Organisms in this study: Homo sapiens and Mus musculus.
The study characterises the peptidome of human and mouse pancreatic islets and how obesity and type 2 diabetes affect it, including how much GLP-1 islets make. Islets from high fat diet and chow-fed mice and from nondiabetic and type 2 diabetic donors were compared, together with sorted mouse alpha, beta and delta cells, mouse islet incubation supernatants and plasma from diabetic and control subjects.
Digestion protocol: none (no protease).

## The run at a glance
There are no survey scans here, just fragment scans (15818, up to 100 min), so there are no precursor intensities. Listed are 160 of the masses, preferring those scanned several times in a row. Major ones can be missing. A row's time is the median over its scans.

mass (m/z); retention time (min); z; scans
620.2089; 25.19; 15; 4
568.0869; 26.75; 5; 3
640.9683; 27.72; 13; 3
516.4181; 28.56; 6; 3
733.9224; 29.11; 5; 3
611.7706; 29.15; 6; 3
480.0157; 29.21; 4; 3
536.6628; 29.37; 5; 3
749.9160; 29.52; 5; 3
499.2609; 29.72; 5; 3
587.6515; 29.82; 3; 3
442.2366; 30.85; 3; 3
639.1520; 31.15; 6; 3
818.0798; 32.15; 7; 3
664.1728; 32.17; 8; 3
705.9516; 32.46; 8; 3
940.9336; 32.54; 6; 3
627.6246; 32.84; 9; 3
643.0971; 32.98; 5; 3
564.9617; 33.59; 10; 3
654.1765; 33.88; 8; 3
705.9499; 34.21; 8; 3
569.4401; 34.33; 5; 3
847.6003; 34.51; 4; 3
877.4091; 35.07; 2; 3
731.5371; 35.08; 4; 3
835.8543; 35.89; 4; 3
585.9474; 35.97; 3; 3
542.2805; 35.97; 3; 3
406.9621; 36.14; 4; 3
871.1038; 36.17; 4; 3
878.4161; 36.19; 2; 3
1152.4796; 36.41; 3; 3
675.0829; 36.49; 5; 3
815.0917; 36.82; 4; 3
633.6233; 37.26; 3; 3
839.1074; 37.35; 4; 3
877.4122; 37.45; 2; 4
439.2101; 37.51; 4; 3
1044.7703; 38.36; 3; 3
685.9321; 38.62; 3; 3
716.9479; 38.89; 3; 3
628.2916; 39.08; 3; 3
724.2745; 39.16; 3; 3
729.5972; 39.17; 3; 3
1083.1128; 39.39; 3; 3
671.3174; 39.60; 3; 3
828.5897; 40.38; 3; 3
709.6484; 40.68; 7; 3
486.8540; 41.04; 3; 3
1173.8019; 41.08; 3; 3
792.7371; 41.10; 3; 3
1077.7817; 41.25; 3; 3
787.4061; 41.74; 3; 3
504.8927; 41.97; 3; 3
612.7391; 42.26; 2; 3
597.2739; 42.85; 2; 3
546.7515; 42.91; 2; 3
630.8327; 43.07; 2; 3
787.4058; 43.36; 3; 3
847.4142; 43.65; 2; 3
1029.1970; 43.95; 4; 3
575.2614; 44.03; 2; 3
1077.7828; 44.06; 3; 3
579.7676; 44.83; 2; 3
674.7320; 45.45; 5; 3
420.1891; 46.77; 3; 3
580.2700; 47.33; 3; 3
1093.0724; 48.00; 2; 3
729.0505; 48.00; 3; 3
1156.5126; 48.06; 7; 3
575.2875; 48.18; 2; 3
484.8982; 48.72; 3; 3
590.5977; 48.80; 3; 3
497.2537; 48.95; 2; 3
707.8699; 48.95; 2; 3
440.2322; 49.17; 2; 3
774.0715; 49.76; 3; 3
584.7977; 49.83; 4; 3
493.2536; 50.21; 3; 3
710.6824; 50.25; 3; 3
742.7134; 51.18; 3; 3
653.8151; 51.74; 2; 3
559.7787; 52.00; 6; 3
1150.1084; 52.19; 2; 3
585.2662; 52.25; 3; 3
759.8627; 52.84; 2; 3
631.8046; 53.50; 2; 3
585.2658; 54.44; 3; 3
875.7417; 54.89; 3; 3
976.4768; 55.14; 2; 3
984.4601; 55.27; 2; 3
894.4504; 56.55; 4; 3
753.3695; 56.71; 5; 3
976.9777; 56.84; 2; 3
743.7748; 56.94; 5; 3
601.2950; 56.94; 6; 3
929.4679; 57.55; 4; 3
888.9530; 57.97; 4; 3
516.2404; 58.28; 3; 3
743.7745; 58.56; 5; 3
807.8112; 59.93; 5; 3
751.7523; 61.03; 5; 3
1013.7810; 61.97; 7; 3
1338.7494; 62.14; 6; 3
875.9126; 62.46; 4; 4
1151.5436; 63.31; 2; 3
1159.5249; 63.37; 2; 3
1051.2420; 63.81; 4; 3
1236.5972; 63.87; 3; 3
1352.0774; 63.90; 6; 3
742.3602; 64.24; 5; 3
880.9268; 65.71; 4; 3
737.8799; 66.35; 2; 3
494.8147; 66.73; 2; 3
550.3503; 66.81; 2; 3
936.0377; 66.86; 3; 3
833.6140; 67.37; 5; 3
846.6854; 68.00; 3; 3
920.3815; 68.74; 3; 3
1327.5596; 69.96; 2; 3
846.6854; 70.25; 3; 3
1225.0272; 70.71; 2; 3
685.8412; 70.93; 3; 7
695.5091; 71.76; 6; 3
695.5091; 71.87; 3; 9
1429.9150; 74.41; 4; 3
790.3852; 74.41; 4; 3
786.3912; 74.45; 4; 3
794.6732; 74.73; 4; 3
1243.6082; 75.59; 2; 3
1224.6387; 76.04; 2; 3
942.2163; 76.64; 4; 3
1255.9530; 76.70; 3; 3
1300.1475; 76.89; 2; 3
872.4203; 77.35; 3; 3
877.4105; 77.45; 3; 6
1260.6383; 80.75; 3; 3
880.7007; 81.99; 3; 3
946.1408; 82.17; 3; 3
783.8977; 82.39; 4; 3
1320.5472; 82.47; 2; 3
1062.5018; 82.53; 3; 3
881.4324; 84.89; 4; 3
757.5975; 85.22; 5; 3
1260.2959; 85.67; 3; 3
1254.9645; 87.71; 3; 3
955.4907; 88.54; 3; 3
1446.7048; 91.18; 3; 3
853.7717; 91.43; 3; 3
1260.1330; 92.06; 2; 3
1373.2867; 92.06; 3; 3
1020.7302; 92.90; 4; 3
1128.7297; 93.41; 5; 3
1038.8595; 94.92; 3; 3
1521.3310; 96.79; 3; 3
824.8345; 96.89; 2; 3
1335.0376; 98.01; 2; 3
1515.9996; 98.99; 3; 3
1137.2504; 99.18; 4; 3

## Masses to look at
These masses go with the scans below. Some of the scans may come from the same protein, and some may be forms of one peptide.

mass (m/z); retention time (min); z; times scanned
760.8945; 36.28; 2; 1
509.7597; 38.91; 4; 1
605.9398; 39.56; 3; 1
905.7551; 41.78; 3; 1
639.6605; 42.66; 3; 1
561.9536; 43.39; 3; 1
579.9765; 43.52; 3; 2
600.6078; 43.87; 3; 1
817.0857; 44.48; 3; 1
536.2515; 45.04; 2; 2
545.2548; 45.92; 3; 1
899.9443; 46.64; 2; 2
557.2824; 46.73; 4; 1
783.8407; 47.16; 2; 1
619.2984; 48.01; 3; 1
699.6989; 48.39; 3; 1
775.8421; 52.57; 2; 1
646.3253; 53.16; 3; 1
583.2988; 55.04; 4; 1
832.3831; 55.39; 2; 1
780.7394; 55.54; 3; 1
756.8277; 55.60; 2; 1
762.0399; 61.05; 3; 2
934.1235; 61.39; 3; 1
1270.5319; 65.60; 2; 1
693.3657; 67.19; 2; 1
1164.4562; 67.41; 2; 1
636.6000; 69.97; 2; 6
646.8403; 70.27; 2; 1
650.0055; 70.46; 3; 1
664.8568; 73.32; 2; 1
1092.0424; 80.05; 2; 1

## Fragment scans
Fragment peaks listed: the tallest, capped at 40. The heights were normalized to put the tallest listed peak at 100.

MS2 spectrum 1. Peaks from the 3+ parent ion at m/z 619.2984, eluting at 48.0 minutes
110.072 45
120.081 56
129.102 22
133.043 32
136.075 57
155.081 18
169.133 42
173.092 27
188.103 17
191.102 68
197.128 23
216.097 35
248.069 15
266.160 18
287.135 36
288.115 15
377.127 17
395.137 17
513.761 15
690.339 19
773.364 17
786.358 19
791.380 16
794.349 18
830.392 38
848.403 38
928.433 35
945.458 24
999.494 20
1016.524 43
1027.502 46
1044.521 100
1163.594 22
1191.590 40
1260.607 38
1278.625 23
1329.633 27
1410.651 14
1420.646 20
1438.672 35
Peak labels: {"y2": 191.10, "b2": 266.16, "b5": 690.34, "b6": 791.38, "b7": 848.40, "b8": 945.46, "b9": 1044.52, "b10": 1191.59, "b11": 1278.63, "b12": 1438.67, "y2-H2O": 173.09, "y3-H2O": 287.14, "y3-NH3": 288.12, "y7-H2O": 794.35, "b6-H2O": 773.36, "b7-H2O": 830.39, "b8-NH3": 928.43, "b9-NH3": 1027.50, "b9-H2O(2+)": 513.76, "b11-H2O": 1260.61, "b12-H2O": 1420.65, "a9": 1016.52, "a10": 1163.59, "a12": 1410.65, "int GP": 155.08, "int PV-CO": 169.13, "int NT-CO": 188.10, "int PV": 197.13, "int NT": 216.10, "int SC[Carbamidomethyl]": 248.07, "int FSC[Carbamidomethyl]-H2O": 377.13, "int FSC[Carbamidomethyl]": 395.14, "immonium H": 110.07, "immonium F": 120.08, "immonium C(cam)": 133.04, "immonium Y": 136.08}
First choice: HKFYNTGPVFSC[Carbamidomethyl]LNTA (0.99)

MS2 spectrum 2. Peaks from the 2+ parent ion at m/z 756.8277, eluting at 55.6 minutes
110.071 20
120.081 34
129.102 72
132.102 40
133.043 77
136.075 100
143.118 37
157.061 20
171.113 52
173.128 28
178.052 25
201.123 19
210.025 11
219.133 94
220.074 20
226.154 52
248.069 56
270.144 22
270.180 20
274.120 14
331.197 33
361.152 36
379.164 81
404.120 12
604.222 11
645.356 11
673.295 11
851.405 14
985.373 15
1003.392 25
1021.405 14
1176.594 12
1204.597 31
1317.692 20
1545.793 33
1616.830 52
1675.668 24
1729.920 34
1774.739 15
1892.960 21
Peak labels: {"y1": 132.10, "y2": 219.13, "y3": 379.16, "b2": 171.11, "b3": 270.18, "b6": 673.30, "b9": 1021.41, "y2-H2O": 201.12, "y3-H2O": 361.15, "b9-H2O": 1003.39, "a2": 143.12, "int DQC[Carbamidomethyl]": 404.12, "immonium C(cam)": 133.04}
First choice: GIVDQC[Carbamidomethyl]C[Carbamidomethyl]TSIC[Carbamidomethyl]SL (0.99)

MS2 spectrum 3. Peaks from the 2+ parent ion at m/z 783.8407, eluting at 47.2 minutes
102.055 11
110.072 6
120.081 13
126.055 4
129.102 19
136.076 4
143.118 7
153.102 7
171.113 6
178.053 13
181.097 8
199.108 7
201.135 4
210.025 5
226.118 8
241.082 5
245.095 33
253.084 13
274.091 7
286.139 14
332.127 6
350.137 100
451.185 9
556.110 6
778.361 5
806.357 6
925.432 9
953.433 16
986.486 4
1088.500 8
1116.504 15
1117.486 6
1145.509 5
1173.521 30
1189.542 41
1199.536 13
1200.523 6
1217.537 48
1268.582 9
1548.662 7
Peak labels: {"y2": 253.08, "y3": 350.14, "y4": 451.19, "b7": 806.36, "b8": 953.43, "b9": 1116.50, "b10": 1217.54, "y3-CH4SO": 286.14, "y3-H2O": 332.13, "b10-H2O": 1199.54, "b10-NH3": 1200.52, "a7": 778.36, "a8": 925.43, "a9": 1088.50, "a10": 1189.54, "int TP-CO": 171.11, "int TP-H2O": 181.10, "int TP": 199.11, "int PM[Oxidation]": 245.10, "immonium E": 102.06, "immonium F": 120.08, "immonium Y": 136.08}
First choice: VC[Carbamidomethyl]GERGFFYTPM[Oxidation]S (0.90)

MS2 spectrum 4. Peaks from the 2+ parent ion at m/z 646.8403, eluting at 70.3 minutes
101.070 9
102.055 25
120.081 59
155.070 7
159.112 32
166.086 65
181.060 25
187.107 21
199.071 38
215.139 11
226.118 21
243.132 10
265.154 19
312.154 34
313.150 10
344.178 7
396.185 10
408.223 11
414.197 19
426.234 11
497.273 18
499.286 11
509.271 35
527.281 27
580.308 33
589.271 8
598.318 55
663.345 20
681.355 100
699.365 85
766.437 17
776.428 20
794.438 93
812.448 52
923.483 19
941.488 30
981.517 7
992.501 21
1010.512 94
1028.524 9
Peak labels: {"y1": 166.09, "y2": 265.15, "b4": 414.20, "b5": 527.28, "b6": 598.32, "b7": 699.37, "b8": 812.45, "b9": 941.49, "b10": 1028.52, "b4-H2O": 396.19, "b5-H2O": 509.27, "b6-H2O": 580.31, "b7-H2O": 681.36, "b8-H2O": 794.44, "b9-H2O": 923.48, "b10-H2O": 1010.51, "a5": 499.29, "int SV-CO": 159.11, "int SV": 187.11, "int TL": 215.14, "int PQ": 226.12, "int LE": 243.13, "int PQS": 313.15, "int TLE": 344.18, "int PQSL": 426.23, "int PQSLA": 497.27, "immonium Q": 101.07, "immonium E": 102.06, "immonium F": 120.08}
First choice: TPQSLATLESVF (0.99)

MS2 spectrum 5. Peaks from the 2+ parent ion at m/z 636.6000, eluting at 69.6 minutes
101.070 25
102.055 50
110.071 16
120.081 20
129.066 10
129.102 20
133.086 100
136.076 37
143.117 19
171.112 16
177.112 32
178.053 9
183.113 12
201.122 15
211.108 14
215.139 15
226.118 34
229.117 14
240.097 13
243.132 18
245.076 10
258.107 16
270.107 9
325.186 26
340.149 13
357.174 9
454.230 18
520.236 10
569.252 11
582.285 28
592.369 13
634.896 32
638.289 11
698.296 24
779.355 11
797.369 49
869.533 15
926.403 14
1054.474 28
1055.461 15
Peak labels: nothing assigned
First choice: no confident match

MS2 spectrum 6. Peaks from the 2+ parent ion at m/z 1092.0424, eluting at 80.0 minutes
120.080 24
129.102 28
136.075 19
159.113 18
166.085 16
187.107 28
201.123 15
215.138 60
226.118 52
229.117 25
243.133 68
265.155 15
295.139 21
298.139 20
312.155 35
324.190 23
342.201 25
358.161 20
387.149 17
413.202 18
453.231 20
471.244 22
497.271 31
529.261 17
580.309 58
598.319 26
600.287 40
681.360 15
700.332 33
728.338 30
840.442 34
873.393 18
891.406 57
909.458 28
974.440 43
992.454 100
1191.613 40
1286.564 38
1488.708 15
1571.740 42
Compared with scan 4, the neutral mass is about 890.40 Da heavier. Recurring here: scan 4's y1 and y2. Shifted by that mass: scan 4's b6 to 1488.71 (b13 here).
Peak labels: {"y1": 166.09, "y2": 265.16, "y11": 1191.61, "b2": 243.13, "b3": 342.20, "b4": 471.24, "b5": 600.29, "b6": 728.34, "b7": 891.41, "b8": 992.45, "b13": 1488.71, "b3-H2O": 324.19, "b4-H2O": 453.23, "b7-H2O": 873.39, "b8-H2O": 974.44, "b14-H2O": 1571.74, "a2": 215.14, "int SV-CO": 159.11, "int SV": 187.11, "int SL": 201.12, "int PQ": 226.12, "int VE": 229.12, "int VEE": 358.16, "int EEQ": 387.15, "int PQSLA": 497.27, "int PQSLAT": 598.32, "immonium F": 120.08, "immonium Y": 136.08}
First choice: EIVEEQYTPQSLATLESVF (0.99)

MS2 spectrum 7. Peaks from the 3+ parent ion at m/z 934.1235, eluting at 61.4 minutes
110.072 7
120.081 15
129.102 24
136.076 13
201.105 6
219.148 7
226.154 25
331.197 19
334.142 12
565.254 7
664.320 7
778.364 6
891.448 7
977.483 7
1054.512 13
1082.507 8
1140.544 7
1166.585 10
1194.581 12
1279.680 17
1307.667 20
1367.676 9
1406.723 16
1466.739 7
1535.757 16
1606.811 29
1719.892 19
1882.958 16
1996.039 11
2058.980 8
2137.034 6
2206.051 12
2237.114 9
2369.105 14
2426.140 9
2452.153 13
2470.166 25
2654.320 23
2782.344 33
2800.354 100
Peak labels: {"y3": 331.20, "y18": 2137.03, "b5": 565.25, "b6": 664.32, "b9": 977.48, "b10": 1140.54, "b18": 2058.98, "b19": 2206.05, "b20": 2369.11, "b21": 2470.17, "y20-NH3(2+)": 1166.59, "b21-H2O": 2452.15, "precursor": 2800.35, "immonium H": 110.07, "immonium F": 120.08, "immonium Y": 136.08}
First choice: C[Carbamidomethyl]GPHLVEALYLVC[Carbamidomethyl]GERGFFYTPKS (0.90)

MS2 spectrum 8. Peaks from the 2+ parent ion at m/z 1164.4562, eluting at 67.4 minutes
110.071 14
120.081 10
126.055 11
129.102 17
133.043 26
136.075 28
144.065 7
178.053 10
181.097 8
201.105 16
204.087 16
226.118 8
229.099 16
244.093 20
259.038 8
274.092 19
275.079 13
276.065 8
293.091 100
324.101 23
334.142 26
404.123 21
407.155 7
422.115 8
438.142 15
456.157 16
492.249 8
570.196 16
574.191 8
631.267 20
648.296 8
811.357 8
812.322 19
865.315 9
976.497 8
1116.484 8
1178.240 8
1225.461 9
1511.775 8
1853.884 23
Peak labels: {"y2": 293.09, "y3": 456.16, "y4": 570.20, "y6": 812.32, "b2": 244.09, "b3": 404.12, "b7": 865.32, "b10": 1225.46, "y2-H2O": 275.08, "y2-NH3": 276.07, "y3-H2O": 438.14, "int ENY": 407.16, "int C[Carbamidomethyl]C[Carbamidomethyl]T": 422.12, "immonium C(cam)": 133.04, "immonium Y": 136.08}
First choice: DQC[Carbamidomethyl]C[Carbamidomethyl]TSIC[Carbamidomethyl]SLYQLENYC[Carbamidomethyl]N (0.90)

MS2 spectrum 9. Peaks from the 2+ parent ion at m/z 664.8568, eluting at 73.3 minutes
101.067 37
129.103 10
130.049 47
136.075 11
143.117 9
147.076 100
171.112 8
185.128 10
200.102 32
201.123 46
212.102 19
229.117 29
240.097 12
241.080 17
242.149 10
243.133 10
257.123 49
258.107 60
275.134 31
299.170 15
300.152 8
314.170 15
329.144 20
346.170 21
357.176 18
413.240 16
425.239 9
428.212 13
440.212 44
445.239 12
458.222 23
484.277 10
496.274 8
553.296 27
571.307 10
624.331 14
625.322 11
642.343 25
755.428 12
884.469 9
Peak labels: {"y1": 147.08, "y2": 275.13, "y3": 346.17, "y4": 445.24, "b2": 229.12, "b3": 357.18, "b4": 458.22, "b5": 571.31, "b6": 642.34, "b7": 755.43, "b8": 884.47, "y1-NH3": 130.05, "y2-H2O": 257.12, "y2-NH3": 258.11, "y3-NH3": 329.14, "y4-NH3": 428.21, "b4-H2O": 440.21, "b5-H2O": 553.30, "b6-H2O": 624.33, "b6-NH3": 625.32, "a2": 201.12, "int VA-CO": 143.12, "int VA": 171.11, "int LA": 185.13, "int AQ": 200.10, "int LQ": 242.15, "int LE": 243.13, "int VAQ": 299.17, "int EVA": 300.15, "int ALE": 314.17, "int ALEV": 413.24}
First choice: DLQTLALEVAQQ (0.99)

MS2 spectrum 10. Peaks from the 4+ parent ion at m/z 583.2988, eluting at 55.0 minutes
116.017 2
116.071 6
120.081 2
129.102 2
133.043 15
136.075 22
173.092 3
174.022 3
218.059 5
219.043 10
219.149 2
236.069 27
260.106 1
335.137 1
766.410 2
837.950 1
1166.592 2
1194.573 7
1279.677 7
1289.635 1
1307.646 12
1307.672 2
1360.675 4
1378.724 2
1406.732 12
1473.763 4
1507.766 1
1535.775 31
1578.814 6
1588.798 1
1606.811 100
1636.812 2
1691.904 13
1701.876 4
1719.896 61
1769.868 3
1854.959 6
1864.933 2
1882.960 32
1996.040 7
Peak labels: {"y2": 236.07, "y3": 335.14, "b10": 1194.57, "b11": 1307.67, "b12": 1406.73, "b13": 1535.78, "b14": 1606.81, "b15": 1719.90, "b16": 1882.96, "b17": 1996.04, "y2-H2O": 218.06, "b14-H2O": 1588.80, "b15-H2O": 1701.88, "b16-H2O": 1864.93, "a2": 219.15, "a10": 1166.59, "a11": 1279.68, "a14": 1578.81, "a15": 1691.90, "a16": 1854.96, "int VC[Carbamidomethyl]": 260.11, "immonium F": 120.08, "immonium C(cam)": 133.04, "immonium Y": 136.08}
First choice: FVKQHLC[Carbamidomethyl]GSHLVEALYLVC[Carbamidomethyl]G (0.99)

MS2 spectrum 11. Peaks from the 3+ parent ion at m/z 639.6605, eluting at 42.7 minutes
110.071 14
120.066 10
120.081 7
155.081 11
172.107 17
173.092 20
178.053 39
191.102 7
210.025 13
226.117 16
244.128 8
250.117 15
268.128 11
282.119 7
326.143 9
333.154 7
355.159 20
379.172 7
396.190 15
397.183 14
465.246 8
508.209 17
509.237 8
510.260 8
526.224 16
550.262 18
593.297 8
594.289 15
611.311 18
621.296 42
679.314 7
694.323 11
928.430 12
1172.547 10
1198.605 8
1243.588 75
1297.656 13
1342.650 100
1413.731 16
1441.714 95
Peak labels: {"y1": 120.07, "y2": 191.10, "b3": 282.12, "b5": 509.24, "b7": 694.32, "b8(2+)": 396.19, "b9": 928.43, "b11": 1172.55, "b12": 1243.59, "b13": 1342.65, "b14": 1441.71, "y2-H2O": 173.09, "a14": 1413.73, "immonium H": 110.07, "immonium F": 120.08}
First choice: SGHNLANPHPFAVVPSTAT (0.99)

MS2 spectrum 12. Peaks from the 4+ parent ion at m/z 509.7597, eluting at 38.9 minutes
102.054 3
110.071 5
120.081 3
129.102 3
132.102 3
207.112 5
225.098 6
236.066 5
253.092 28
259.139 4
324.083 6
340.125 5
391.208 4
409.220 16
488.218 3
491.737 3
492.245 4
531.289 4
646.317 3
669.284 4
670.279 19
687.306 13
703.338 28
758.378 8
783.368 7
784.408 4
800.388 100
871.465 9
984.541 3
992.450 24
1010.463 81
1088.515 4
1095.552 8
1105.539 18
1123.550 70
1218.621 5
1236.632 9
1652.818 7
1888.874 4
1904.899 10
Peak labels: {"y1": 132.10, "y4": 531.29, "y5": 646.32, "y6": 703.34, "y7": 800.39, "b2": 253.09, "b3": 340.13, "b9": 1010.46, "b10": 1123.55, "b11": 1236.63, "b17": 1904.90, "y7-NH3": 783.37, "b9-H2O": 992.45, "b10-H2O": 1105.54, "b11-H2O": 1218.62, "a2": 225.10, "a10": 1095.55, "immonium E": 102.05, "immonium H": 110.07}
First choice: DHSGVQRTELLPGDRENL (0.99)

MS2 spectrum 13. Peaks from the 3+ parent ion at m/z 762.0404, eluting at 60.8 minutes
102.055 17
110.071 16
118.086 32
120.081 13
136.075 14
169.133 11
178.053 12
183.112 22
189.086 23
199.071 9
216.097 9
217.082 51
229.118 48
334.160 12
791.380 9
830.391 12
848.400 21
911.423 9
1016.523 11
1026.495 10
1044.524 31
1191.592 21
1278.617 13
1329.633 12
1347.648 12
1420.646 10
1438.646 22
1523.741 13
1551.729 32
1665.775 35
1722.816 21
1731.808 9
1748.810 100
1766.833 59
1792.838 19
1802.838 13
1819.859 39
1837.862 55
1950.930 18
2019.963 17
Against scan 1, this peptide measures about 428.23 Da heavier. Recurring here: that scan's b6, b7, b9, b10, b11 and b12.
Peak labels: {"y1": 118.09, "y3": 334.16, "b6": 791.38, "b7": 848.40, "b9": 1044.52, "b10": 1191.59, "b11": 1278.62, "b12": 1438.65, "b13": 1551.73, "b14": 1665.78, "b15": 1766.83, "b16": 1837.86, "b17": 1950.93, "y2-H2O": 229.12, "b7-H2O": 830.39, "b9-H2O": 1026.50, "b12-H2O": 1420.65, "b15-H2O": 1748.81, "b16-H2O": 1819.86, "b18-H2O": 2019.96, "a9": 1016.52, "a13": 1523.74, "int SE-CO": 189.09, "int SE-H2O": 199.07, "int NT": 216.10, "int SE": 217.08, "immonium E": 102.06, "immonium H": 110.07, "immonium F": 120.08, "immonium Y": 136.08}
First choice: HKFYNTGPVFSC[Carbamidomethyl]LNTALSEV (0.99)

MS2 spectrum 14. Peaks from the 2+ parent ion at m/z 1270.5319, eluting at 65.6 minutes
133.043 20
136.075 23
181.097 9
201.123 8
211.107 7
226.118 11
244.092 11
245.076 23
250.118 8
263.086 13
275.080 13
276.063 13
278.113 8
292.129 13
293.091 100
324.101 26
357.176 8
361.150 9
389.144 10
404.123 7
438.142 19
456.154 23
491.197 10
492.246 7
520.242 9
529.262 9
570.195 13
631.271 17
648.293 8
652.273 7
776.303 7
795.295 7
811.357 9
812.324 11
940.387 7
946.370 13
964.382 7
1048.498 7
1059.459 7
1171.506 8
Compared with scan 8, this peptide measures about 212.15 Da heavier. Recurring here: that scan's y2, y3, y4 and y6.
Peak labels: {"y2": 293.09, "y3": 456.15, "y4": 570.20, "y6": 812.32, "y7": 940.39, "b6": 776.30, "b8": 964.38, "y2-H2O": 275.08, "y2-NH3": 276.06, "y3-H2O": 438.14, "y6-NH3": 795.30, "b8-H2O": 946.37, "b9-H2O": 1059.46, "int SI": 201.12, "int DQ": 244.09, "int NY-CO": 250.12, "int NY": 278.11, "int YQ": 292.13, "int YC[Carbamidomethyl]": 324.10, "int LEN": 357.18, "int SIC[Carbamidomethyl]": 361.15, "int DQC[Carbamidomethyl]": 404.12, "int SLYQ": 492.25, "int LENY": 520.24, "immonium C(cam)": 133.04, "immonium Y": 136.08}
First choice: IVDQC[Carbamidomethyl]C[Carbamidomethyl]TSIC[Carbamidomethyl]SLYQLENYC[Carbamidomethyl]N (0.90)

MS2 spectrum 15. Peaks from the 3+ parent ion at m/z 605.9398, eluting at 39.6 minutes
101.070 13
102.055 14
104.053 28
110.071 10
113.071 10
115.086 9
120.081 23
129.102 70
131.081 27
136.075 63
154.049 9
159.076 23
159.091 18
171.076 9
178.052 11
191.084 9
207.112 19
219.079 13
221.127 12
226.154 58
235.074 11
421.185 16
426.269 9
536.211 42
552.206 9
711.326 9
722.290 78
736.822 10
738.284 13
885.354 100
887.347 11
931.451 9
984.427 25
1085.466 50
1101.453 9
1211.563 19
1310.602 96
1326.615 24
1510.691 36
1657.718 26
Peak labels: {"y3": 421.19, "y4": 536.21, "y5": 722.29, "y6": 885.35, "y7": 984.43, "y8": 1085.47, "y10": 1310.60, "y12": 1510.69, "y13": 1657.72, "b2": 159.08, "b9": 931.45, "y11-H2O(2+)": 711.33, "a2": 131.08, "int M[Oxidation]A-CO": 191.08, "int M[Oxidation]A": 219.08, "int PK": 226.15, "int SM[Oxidation]": 235.07, "int PKTV": 426.27, "immonium E": 102.06, "immonium M": 104.05, "immonium Y": 136.08, "immonium W": 159.09}
First choice: ASM[Oxidation]AEPKTVYWDRDM (0.98)

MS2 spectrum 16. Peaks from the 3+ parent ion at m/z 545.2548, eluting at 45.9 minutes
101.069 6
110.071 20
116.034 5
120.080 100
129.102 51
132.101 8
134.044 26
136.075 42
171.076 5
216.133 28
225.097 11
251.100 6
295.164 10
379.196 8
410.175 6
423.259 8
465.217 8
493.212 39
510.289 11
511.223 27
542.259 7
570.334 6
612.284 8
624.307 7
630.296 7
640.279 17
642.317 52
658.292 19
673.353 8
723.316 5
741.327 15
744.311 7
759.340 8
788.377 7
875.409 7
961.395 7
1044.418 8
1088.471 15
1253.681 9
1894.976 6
Peak labels: {"y1": 132.10, "y2": 295.16, "y3": 423.26, "y4": 510.29, "y5": 673.35, "y6": 788.38, "y7": 875.41, "b2": 225.10, "b4": 410.18, "b5": 511.22, "b6": 658.29, "b7": 759.34, "b9": 961.40, "b5-H2O": 493.21, "b6-H2O": 640.28, "b7-H2O": 741.33, "a6": 630.30, "int SK": 216.13, "int YS": 251.10, "int YSK": 379.20, "int YSKY": 542.26, "immonium Q": 101.07, "immonium H": 110.07, "immonium F": 120.08, "immonium Y": 136.08}
First choice: HSQGTFTSDYSKYL (0.99)

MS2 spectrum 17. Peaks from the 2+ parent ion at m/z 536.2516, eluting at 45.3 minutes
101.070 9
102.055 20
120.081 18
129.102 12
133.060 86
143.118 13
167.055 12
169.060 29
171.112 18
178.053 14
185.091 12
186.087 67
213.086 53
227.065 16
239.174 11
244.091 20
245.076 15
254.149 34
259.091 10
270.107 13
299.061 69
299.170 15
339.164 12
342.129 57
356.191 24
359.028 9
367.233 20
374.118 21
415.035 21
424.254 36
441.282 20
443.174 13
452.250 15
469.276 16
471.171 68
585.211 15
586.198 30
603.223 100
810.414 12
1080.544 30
Peak labels: {"y1": 133.06, "y5": 603.22, "b2": 186.09, "b3": 299.17, "b4": 356.19, "b5": 469.28, "y2-H2O": 244.09, "y2-NH3": 245.08, "y3-NH3": 374.12, "y5-H2O": 585.21, "y5-NH3": 586.20, "b2-NH3": 169.06, "b4-NH3": 339.16, "b5-NH3": 452.25, "a5": 441.28, "int LG-CO": 143.12, "int LG": 171.11, "int PD-CO": 185.09, "int PD": 213.09, "int EE": 259.09, "int PDE": 342.13, "int PDEE": 471.17, "immonium Q": 101.07, "immonium E": 102.06}
First choice: GQLGLPDEEN (0.98)

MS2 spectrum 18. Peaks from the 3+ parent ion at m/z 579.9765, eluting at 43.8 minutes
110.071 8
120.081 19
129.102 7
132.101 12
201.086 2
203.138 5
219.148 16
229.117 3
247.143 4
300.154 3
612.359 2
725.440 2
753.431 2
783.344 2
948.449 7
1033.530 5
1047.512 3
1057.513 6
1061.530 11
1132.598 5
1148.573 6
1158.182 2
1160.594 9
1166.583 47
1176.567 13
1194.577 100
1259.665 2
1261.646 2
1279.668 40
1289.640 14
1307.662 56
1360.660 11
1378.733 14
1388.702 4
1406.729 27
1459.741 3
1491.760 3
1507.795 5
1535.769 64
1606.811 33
Compared with scan 10, the neutral mass is about 592.26 Da lighter. Shared peaks include scan 10's b10, b11, b12, b13 and b14.
Peak labels: {"y1": 132.10, "y2": 203.14, "y13": 1491.76, "b2": 247.14, "b6": 753.43, "b9": 1057.51, "b10": 1194.58, "b11": 1307.66, "b12": 1406.73, "b13": 1535.77, "b14": 1606.81, "b10-H2O": 1176.57, "b11-H2O": 1289.64, "a2": 219.15, "a6": 725.44, "a10": 1166.58, "a11": 1279.67, "a12": 1378.73, "int EA": 201.09, "int VE": 229.12, "int VEA": 300.15, "immonium H": 110.07, "immonium F": 120.08}
First choice: FVKQHLC[Carbamidomethyl]GSHLVEAL (0.99)

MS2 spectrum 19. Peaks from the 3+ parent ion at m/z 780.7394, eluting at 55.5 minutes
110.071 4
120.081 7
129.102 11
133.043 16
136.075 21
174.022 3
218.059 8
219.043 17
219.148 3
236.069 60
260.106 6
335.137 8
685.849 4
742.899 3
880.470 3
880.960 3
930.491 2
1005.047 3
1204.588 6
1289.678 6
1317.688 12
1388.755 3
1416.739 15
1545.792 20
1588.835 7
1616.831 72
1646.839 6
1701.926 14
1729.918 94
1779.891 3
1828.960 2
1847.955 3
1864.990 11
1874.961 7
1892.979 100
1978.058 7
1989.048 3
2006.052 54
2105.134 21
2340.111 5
Peak labels: {"y2": 236.07, "y3": 335.14, "y12(2+)": 685.85, "b10": 1204.59, "b11": 1317.69, "b12": 1416.74, "b13": 1545.79, "b14": 1616.83, "b15": 1729.92, "b16": 1892.98, "b17": 2006.05, "b18": 2105.13, "y2-H2O": 218.06, "b16-H2O": 1874.96, "b17-NH3": 1989.05, "a2": 219.15, "a12": 1388.76, "a14": 1588.84, "a15": 1701.93, "a16": 1864.99, "a17": 1978.06, "int VC[Carbamidomethyl]": 260.11, "immonium H": 110.07, "immonium F": 120.08, "immonium C(cam)": 133.04, "immonium Y": 136.08}
First choice: FVKQHLC[Carbamidomethyl]GPHLVEALYLVC[Carbamidomethyl]G (0.99)

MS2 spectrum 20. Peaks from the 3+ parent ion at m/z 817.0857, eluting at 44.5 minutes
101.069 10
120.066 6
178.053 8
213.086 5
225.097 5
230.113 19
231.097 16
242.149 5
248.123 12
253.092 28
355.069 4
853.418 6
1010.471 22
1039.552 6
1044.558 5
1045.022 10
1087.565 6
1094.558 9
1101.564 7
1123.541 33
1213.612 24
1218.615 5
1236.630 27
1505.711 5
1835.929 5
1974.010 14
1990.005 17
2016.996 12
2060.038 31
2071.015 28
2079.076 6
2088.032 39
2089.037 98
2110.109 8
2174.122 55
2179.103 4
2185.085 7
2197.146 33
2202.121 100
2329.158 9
Relative to scan 12, the neutral mass is about 413.23 Da heavier. The peaks in common include that scan's b2, b9, b10 and b11. Shifted by that mass: that scan's y7 to 1213.61 (y11 here).
Peak labels: {"y1": 120.07, "y2": 248.12, "y11": 1213.61, "y19": 2110.11, "y20": 2197.15, "b2": 253.09, "b9": 1010.47, "b10": 1123.54, "b11": 1236.63, "b19": 2089.04, "b19(2+)": 1045.02, "b20": 2202.12, "b20(2+)": 1101.56, "y2-H2O": 230.11, "y2-NH3": 231.10, "b11-H2O": 1218.62, "b19-H2O": 2071.02, "b20-NH3": 2185.09, "a2": 225.10, "a20": 2174.12, "int IQ": 242.15}
First choice: DHSGVQRTELLPGDRENLAIQT (0.90)

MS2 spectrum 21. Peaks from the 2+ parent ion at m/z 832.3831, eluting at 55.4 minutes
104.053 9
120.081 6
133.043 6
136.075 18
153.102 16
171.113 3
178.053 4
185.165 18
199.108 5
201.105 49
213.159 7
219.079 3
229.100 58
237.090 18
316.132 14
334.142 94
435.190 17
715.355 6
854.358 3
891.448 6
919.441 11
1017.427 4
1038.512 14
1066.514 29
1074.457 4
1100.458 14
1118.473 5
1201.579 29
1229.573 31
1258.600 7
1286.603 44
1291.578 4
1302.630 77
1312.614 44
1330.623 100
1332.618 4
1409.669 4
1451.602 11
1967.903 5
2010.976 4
Peak labels: {"y2": 237.09, "y3": 334.14, "y4": 435.19, "y11": 1291.58, "y12": 1451.60, "b2": 213.16, "b6": 715.36, "b8": 919.44, "b9": 1066.51, "b10": 1229.57, "b11": 1330.62, "y2-H2O": 219.08, "y3-H2O": 316.13, "b11-H2O": 1312.61, "b12-H2O": 1409.67, "a2": 185.17, "a8": 891.45, "a9": 1038.51, "a10": 1201.58, "a11": 1302.63, "int TP-CO": 171.11, "int TP": 199.11, "int PM-CO": 201.11, "int PM": 229.10, "immonium M": 104.05, "immonium F": 120.08, "immonium C(cam)": 133.04, "immonium Y": 136.08}
First choice: LVC[Carbamidomethyl]GERGFFYTPMS (0.99)

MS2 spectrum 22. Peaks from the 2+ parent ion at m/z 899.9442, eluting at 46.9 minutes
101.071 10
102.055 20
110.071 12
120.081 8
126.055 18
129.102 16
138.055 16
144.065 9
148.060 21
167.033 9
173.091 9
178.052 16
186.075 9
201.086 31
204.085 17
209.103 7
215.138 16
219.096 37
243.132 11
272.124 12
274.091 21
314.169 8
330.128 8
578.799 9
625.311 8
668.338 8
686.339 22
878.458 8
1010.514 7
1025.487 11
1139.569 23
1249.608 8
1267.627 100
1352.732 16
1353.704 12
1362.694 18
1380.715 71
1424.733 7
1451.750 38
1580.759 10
Peak labels: {"y1": 148.06, "y2": 219.10, "b2": 243.13, "b6": 686.34, "b9": 1010.51, "b10": 1139.57, "b11": 1267.63, "b12": 1380.72, "b13": 1451.75, "y2-H2O": 201.09, "y3-H2O": 330.13, "b6-H2O": 668.34, "b8-H2O": 878.46, "b11-H2O": 1249.61, "b11-H2O(2+)": 625.31, "b12-H2O": 1362.69, "a1": 102.06, "a2": 215.14, "int AEA": 272.12, "int IAE": 314.17, "immonium Q": 101.07}
First choice: ELSAERPLNEQIAEAE (0.99)

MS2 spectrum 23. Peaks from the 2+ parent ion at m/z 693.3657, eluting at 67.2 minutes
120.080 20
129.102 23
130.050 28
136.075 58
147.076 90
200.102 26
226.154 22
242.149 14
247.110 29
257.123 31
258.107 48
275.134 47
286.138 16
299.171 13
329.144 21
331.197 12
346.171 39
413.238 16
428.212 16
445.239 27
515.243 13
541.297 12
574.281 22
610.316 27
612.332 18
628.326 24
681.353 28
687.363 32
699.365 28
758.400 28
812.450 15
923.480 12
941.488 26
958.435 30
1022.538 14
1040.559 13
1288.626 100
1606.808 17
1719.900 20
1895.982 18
Relative to scan 9, the neutral mass is about 57.02 Da heavier. Recurring here: scan 9's y1, y2, y3 and y4. Moved by the same mass: that scan's b2 to 286.14 (b3 here), b4 to 515.24 (b5 here), b5 to 628.33 (b6 here), b6 to 699.37 (b7 here), b7 to 812.45 (b8 here).
Peak labels: {"y1": 147.08, "y2": 275.13, "y3": 346.17, "y4": 445.24, "y5": 574.28, "y6": 687.36, "y7": 758.40, "b3": 286.14, "b5": 515.24, "b6": 628.33, "b7": 699.37, "b8": 812.45, "b9": 941.49, "b10": 1040.56, "y1-NH3": 130.05, "y2-H2O": 257.12, "y2-NH3": 258.11, "y3-NH3": 329.14, "y4-NH3": 428.21, "b6-H2O": 610.32, "b7-H2O": 681.35, "b9-H2O": 923.48, "b10-H2O": 1022.54, "int AQ": 200.10, "int LQ": 242.15, "int VAQ": 299.17, "int ALEV": 413.24}
First choice: GDLQTLALEVAQQ (0.99)

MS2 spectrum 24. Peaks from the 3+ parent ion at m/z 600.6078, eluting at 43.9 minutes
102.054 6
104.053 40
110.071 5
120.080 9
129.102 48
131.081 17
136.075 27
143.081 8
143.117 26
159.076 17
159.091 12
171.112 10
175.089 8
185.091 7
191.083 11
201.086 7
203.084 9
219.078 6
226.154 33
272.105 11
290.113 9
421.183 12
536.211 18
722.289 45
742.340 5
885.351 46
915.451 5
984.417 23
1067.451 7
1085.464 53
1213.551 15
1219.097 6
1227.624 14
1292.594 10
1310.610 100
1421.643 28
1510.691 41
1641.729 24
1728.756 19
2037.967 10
Relative to scan 15, the neutral mass is about 16.00 Da lighter. The peaks in common include that scan's y3, y4, y5, y6, y7, y8, y10 and y12. Moved by the same mass: that scan's b9 to 915.45, y13 to 1641.73.
Peak labels: {"y3": 421.18, "y4": 536.21, "y5": 722.29, "y6": 885.35, "y7": 984.42, "y8": 1085.46, "y9": 1213.55, "y10": 1310.61, "y12": 1510.69, "y13": 1641.73, "y14": 1728.76, "b2": 159.08, "b3": 290.11, "b9": 915.45, "y8-H2O": 1067.45, "y10-H2O": 1292.59, "y11-H2O": 1421.64, "b3-H2O": 272.11, "a2": 131.08, "int MA-CO": 175.09, "int SM-CO": 191.08, "int AE": 201.09, "int MA": 203.08, "int SM": 219.08, "int PK": 226.15, "immonium E": 102.05, "immonium M": 104.05, "immonium Y": 136.08, "immonium W": 159.09}
First choice: ASMAEPKTVYWDRDM (0.99)

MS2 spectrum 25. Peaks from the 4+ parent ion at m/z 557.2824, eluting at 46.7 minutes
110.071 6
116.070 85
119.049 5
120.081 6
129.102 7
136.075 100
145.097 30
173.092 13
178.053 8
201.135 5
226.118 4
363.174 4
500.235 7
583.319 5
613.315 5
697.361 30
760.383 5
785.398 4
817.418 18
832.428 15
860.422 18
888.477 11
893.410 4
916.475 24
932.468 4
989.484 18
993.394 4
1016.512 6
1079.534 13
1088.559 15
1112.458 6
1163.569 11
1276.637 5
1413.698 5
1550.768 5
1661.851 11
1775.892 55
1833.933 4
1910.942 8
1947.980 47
Peak labels: {"y1": 116.07, "b2": 173.09, "b7": 785.40, "b8": 932.47, "b9": 989.48, "b10": 1088.56, "b16": 1833.93, "b17": 1947.98, "y7-H2O": 860.42, "y11-H2O": 1276.64, "a2": 145.10, "int PQ": 226.12, "int PQH": 363.17, "int PQHH": 500.24, "int PSRLE": 583.32, "int PQHHL": 613.32, "int PSRLEN": 697.36, "int PQHHLF": 760.38, "immonium H": 110.07, "immonium F": 120.08, "immonium Y": 136.08}
First choice: TAPQHHLFGVYPSRLENYP (0.90)

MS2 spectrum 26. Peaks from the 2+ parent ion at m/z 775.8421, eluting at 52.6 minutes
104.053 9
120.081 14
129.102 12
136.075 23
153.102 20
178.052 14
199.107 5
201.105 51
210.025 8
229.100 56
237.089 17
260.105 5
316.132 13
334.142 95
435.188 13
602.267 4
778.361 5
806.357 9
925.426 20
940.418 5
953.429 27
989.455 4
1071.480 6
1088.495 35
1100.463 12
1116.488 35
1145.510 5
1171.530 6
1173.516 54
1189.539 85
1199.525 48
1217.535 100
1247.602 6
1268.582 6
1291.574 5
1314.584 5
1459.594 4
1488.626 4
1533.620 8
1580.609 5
Compared with scan 3, this peptide measures about 16.00 Da lighter. Recurring here: scan 3's b7, b8, b9 and b10. Moved by the same mass: scan 3's y2 to 237.09, y3 to 334.14, y4 to 435.19.
Peak labels: {"y2": 237.09, "y3": 334.14, "y4": 435.19, "y11": 1291.57, "b2": 260.11, "b5": 602.27, "b7": 806.36, "b8": 953.43, "b9": 1116.49, "b10": 1217.54, "b11": 1314.58, "y3-H2O": 316.13, "b10-H2O": 1199.53, "a7": 778.36, "a8": 925.43, "a9": 1088.50, "a10": 1189.54, "int TP": 199.11, "int PM-CO": 201.11, "int PM": 229.10, "immonium M": 104.05, "immonium F": 120.08, "immonium Y": 136.08}
First choice: VC[Carbamidomethyl]GERGFFYTPMS (0.99)

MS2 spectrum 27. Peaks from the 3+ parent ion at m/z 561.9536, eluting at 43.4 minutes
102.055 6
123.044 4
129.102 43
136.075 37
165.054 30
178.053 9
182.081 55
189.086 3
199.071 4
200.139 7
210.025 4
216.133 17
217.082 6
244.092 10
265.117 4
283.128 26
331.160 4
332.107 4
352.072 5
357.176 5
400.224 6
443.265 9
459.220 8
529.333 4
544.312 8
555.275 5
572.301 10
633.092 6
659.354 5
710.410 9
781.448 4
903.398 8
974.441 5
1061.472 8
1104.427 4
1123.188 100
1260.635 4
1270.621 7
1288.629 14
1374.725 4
Peak labels: {"y1": 182.08, "y2": 283.13, "y6": 710.41, "y7": 781.45, "b2": 216.13, "b3": 331.16, "b4": 459.22, "b5": 572.30, "b8": 903.40, "b9": 974.44, "b10": 1061.47, "b12": 1288.63, "y2-H2O": 265.12, "b5-NH3": 555.28, "b12-H2O": 1270.62, "a12": 1260.64, "int SE-CO": 189.09, "int SE-H2O": 199.07, "int SE": 217.08, "int DQ": 244.09, "int SED": 332.11, "int DQL": 357.18, "immonium E": 102.06, "immonium Y": 136.08}
First choice: SKDQLSEDASKVITY (0.99)

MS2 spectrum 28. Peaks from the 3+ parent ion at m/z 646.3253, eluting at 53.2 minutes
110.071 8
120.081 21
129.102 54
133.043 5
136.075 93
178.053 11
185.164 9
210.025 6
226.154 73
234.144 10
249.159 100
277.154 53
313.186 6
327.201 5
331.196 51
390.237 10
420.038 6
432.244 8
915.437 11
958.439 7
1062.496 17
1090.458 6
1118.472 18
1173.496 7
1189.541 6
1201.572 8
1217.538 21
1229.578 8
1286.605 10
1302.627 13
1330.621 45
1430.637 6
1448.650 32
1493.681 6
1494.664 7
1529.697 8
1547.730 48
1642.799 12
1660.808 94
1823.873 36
Peak labels: {"y2": 234.14, "y3": 331.20, "y4": 432.24, "y12": 1448.65, "y13": 1547.73, "y14": 1660.81, "y15": 1823.87, "b2": 277.15, "b3": 390.24, "y3-H2O": 313.19, "y12-H2O": 1430.64, "y14-H2O": 1642.80, "a2": 249.16, "int PK": 226.15, "int TPK": 327.20, "immonium F": 120.08, "immonium C(cam)": 133.04, "immonium Y": 136.08}
First choice: LYLVC[Carbamidomethyl]GERGFFYTPKS (0.90)

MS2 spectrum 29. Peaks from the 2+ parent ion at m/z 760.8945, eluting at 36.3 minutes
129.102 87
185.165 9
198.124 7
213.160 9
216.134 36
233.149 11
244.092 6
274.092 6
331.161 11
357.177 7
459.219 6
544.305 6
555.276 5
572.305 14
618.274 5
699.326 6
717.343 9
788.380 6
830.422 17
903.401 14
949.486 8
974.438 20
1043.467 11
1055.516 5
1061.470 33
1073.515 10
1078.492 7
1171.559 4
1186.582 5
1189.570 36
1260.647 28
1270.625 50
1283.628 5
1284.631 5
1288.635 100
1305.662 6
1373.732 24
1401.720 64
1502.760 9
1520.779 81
Relative to scan 27, the neutral mass is about 163.06 Da lighter. Recurring here: scan 27's b2, b3, b4, b5, b8, b9, b10 and b12.
Peak labels: {"y2": 233.15, "y9": 949.49, "y12": 1305.66, "b2": 216.13, "b3": 331.16, "b4": 459.22, "b5": 572.31, "b7": 788.38, "b8": 903.40, "b9": 974.44, "b10": 1061.47, "b11": 1189.57, "b12": 1288.64, "b13": 1401.72, "b2-H2O": 198.12, "b5-NH3": 555.28, "b10-H2O": 1043.47, "b11-H2O": 1171.56, "b12-H2O": 1270.63, "a5": 544.31, "a12": 1260.65, "a13": 1373.73, "precursor": 1520.78, "int VI-CO": 185.17, "int VI": 213.16, "int DQ": 244.09, "int DQL": 357.18}
First choice: SKDQLSEDASKVIT (0.99)

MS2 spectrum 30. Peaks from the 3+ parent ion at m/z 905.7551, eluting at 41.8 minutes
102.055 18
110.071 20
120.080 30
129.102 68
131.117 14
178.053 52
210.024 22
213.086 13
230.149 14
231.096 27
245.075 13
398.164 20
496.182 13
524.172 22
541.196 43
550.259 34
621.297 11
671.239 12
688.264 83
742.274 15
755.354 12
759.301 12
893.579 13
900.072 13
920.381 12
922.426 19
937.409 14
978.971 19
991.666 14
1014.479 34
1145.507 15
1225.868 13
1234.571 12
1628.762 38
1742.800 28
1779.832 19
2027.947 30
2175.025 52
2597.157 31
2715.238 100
Peak labels: {"y8": 937.41, "y14": 1628.76, "y15": 1742.80, "y16(2+)": 922.43, "y17(2+)": 978.97, "y18": 2027.95, "y18(2+)": 1014.48, "y19": 2175.03, "b5": 541.20, "b6": 688.26, "b7": 759.30, "y1-H2O": 102.06, "y2-H2O": 231.10, "y8-NH3": 920.38, "b5-NH3": 524.17, "b6-NH3": 671.24, "b7-NH3": 742.27, "precursor-NH3(3+)": 900.07, "precursor": 2715.24, "int TK": 230.15, "immonium H": 110.07, "immonium F": 120.08}
First choice: [Gln->pyro-Glu]-QNSNNFALTNPEKSIHQESDTKET (0.90)

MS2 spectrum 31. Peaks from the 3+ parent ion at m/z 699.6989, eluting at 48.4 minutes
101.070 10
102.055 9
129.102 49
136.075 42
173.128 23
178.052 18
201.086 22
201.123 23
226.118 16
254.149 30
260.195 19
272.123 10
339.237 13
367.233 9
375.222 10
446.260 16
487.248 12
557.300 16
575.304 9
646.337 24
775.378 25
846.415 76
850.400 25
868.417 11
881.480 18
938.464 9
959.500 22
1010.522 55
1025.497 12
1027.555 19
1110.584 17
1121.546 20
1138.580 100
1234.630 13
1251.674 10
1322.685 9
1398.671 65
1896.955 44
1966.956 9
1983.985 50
Peak labels: {"y2": 260.20, "y3": 375.22, "y4": 446.26, "y5": 575.30, "y6": 646.34, "y7": 775.38, "y8": 846.42, "y9": 959.50, "y17": 1896.96, "y18": 1983.99, "b2": 201.12, "b5": 557.30, "b8": 881.48, "b9": 1010.52, "b10": 1138.58, "b11": 1251.67, "y18-NH3": 1966.96, "b3-H2O": 254.15, "b10-NH3": 1121.55, "b11-NH3": 1234.63, "a2": 173.13, "a10": 1110.58, "int AE": 201.09, "int AEA": 272.12, "immonium Q": 101.07, "immonium E": 102.06}
First choice: LSAERPLNEQIAEAEADKI (0.99)

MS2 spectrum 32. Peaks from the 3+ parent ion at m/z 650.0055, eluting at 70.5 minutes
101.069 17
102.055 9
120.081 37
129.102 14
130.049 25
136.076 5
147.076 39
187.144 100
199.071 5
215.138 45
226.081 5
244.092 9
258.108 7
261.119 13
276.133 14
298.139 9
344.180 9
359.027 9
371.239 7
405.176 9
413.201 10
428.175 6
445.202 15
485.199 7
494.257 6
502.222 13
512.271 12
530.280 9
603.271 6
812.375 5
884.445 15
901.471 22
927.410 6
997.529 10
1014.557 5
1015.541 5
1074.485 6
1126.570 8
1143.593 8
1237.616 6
Peak labels: {"y1": 147.08, "y2": 261.12, "y4": 445.20, "y5": 502.22, "y6": 603.27, "y9": 901.47, "y10": 1014.56, "y11": 1143.59, "b2": 215.14, "b3": 344.18, "b5": 530.28, "y1-NH3": 130.05, "y2-NH3": 244.09, "y4-NH3": 428.18, "y5-NH3": 485.20, "y9-NH3": 884.45, "y10-NH3": 997.53, "y11-NH3": 1126.57, "b4-H2O": 413.20, "b5-H2O": 512.27, "a2": 187.14, "int QE": 258.11, "int FQ": 276.13, "int FQE": 405.18, "immonium E": 102.06, "immonium F": 120.08}
First choice: TLESVFQELGKLTGPSNQ (0.99)

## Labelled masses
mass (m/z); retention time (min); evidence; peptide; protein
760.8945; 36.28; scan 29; SKDQLSEDASKVIT; Scg2
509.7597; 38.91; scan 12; DHSGVQRTELLPGDRENL; Igfbp7
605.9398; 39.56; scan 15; ASM[Oxidation]AEPKTVYWDRDM; B2m
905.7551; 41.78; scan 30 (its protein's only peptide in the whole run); [Gln->pyro-Glu]-QNSNNFALTNPEKSIHQESDTKET; Sil1 (rests on one peptide)
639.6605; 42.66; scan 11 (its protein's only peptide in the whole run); SGHNLANPHPFAVVPSTAT; Clstn1 (rests on one peptide)
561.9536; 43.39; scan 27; SKDQLSEDASKVITY; Scg2
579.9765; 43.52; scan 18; FVKQHLC[Carbamidomethyl]GSHLVEAL; Ins2
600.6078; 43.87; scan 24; ASMAEPKTVYWDRDM; B2m
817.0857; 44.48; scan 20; DHSGVQRTELLPGDRENLAIQT; Igfbp7
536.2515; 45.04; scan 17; GQLGLPDEEN; Scg2
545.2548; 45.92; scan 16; HSQGTFTSDYSKYL; Gcg
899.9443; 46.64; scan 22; ELSAERPLNEQIAEAE; Scg3
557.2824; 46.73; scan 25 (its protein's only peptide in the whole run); TAPQHHLFGVYPSRLENYP; Pappa2 (rests on one peptide)
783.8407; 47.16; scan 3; VC[Carbamidomethyl]GERGFFYTPM[Oxidation]S; Ins2
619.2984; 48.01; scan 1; HKFYNTGPVFSC[Carbamidomethyl]LNTA; Ucn3
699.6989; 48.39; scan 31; LSAERPLNEQIAEAEADKI; Scg3
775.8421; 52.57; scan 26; VC[Carbamidomethyl]GERGFFYTPMS; Ins2
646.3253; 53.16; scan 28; LYLVC[Carbamidomethyl]GERGFFYTPKS; Ins1
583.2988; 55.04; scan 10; FVKQHLC[Carbamidomethyl]GSHLVEALYLVC[Carbamidomethyl]G; Ins2
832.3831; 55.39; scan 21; LVC[Carbamidomethyl]GERGFFYTPMS; Ins2
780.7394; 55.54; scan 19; FVKQHLC[Carbamidomethyl]GPHLVEALYLVC[Carbamidomethyl]G; Ins1
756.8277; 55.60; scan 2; GIVDQC[Carbamidomethyl]C[Carbamidomethyl]TSIC[Carbamidomethyl]SL; Ins2 (or a close relative)
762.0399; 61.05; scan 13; HKFYNTGPVFSC[Carbamidomethyl]LNTALSEV; Ucn3
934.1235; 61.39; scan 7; C[Carbamidomethyl]GPHLVEALYLVC[Carbamidomethyl]GERGFFYTPKS; Ins1
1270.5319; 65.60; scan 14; IVDQC[Carbamidomethyl]C[Carbamidomethyl]TSIC[Carbamidomethyl]SLYQLENYC[Carbamidomethyl]N; Ins2 (or a close relative)
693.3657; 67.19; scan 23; GDLQTLALEVAQQ; Ins2
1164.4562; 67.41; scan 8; DQC[Carbamidomethyl]C[Carbamidomethyl]TSIC[Carbamidomethyl]SLYQLENYC[Carbamidomethyl]N; Ins2 (or a close relative)
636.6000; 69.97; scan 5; unknown; -
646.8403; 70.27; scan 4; TPQSLATLESVF; Scg2
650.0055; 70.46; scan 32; TLESVFQELGKLTGPSNQ; Scg2
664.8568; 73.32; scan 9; DLQTLALEVAQQ; Ins2
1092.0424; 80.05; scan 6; EIVEEQYTPQSLATLESVF; Scg2

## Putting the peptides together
- Scans 1 and 13: 2 peptides of Urocortin-3 (Ucn3, Q924A4, Mus musculus). These scans cover residues 24-43 of its 164 residues.
- Scans 2, 3, 8, 9, 10, 14, 18, 21, 23 and 26: 9 peptides of Insulin-2 (Ins2, P01326, Mus musculus). These scans cover residues 25-54, 75-87 and 90-110 of its 110 residues. 3 of the peptides could also come from a close relative.
- Scans 4, 6, 17, 27, 29 and 32: 6 peptides of Secretogranin-2 (Scg2, Q03517, Mus musculus). These scans cover residues 186-216, 288-297 and 301-315 of its 617 residues.
- Scans 7, 19 and 28: 3 peptides of Insulin-1 (Ins1, P01325, Mus musculus). These scans cover residues 25-54 of its 108 residues.
- Scans 12 and 20: 2 peptides of Insulin-like growth factor-binding protein 7 (Igfbp7, Q61581, Mus musculus). These scans cover residues 198-219 of its 281 residues.
- Scans 22 and 31: 2 peptides of Secretogranin-3 (Scg3, P47867, Mus musculus). These scans cover residues 38-57 of its 471 residues.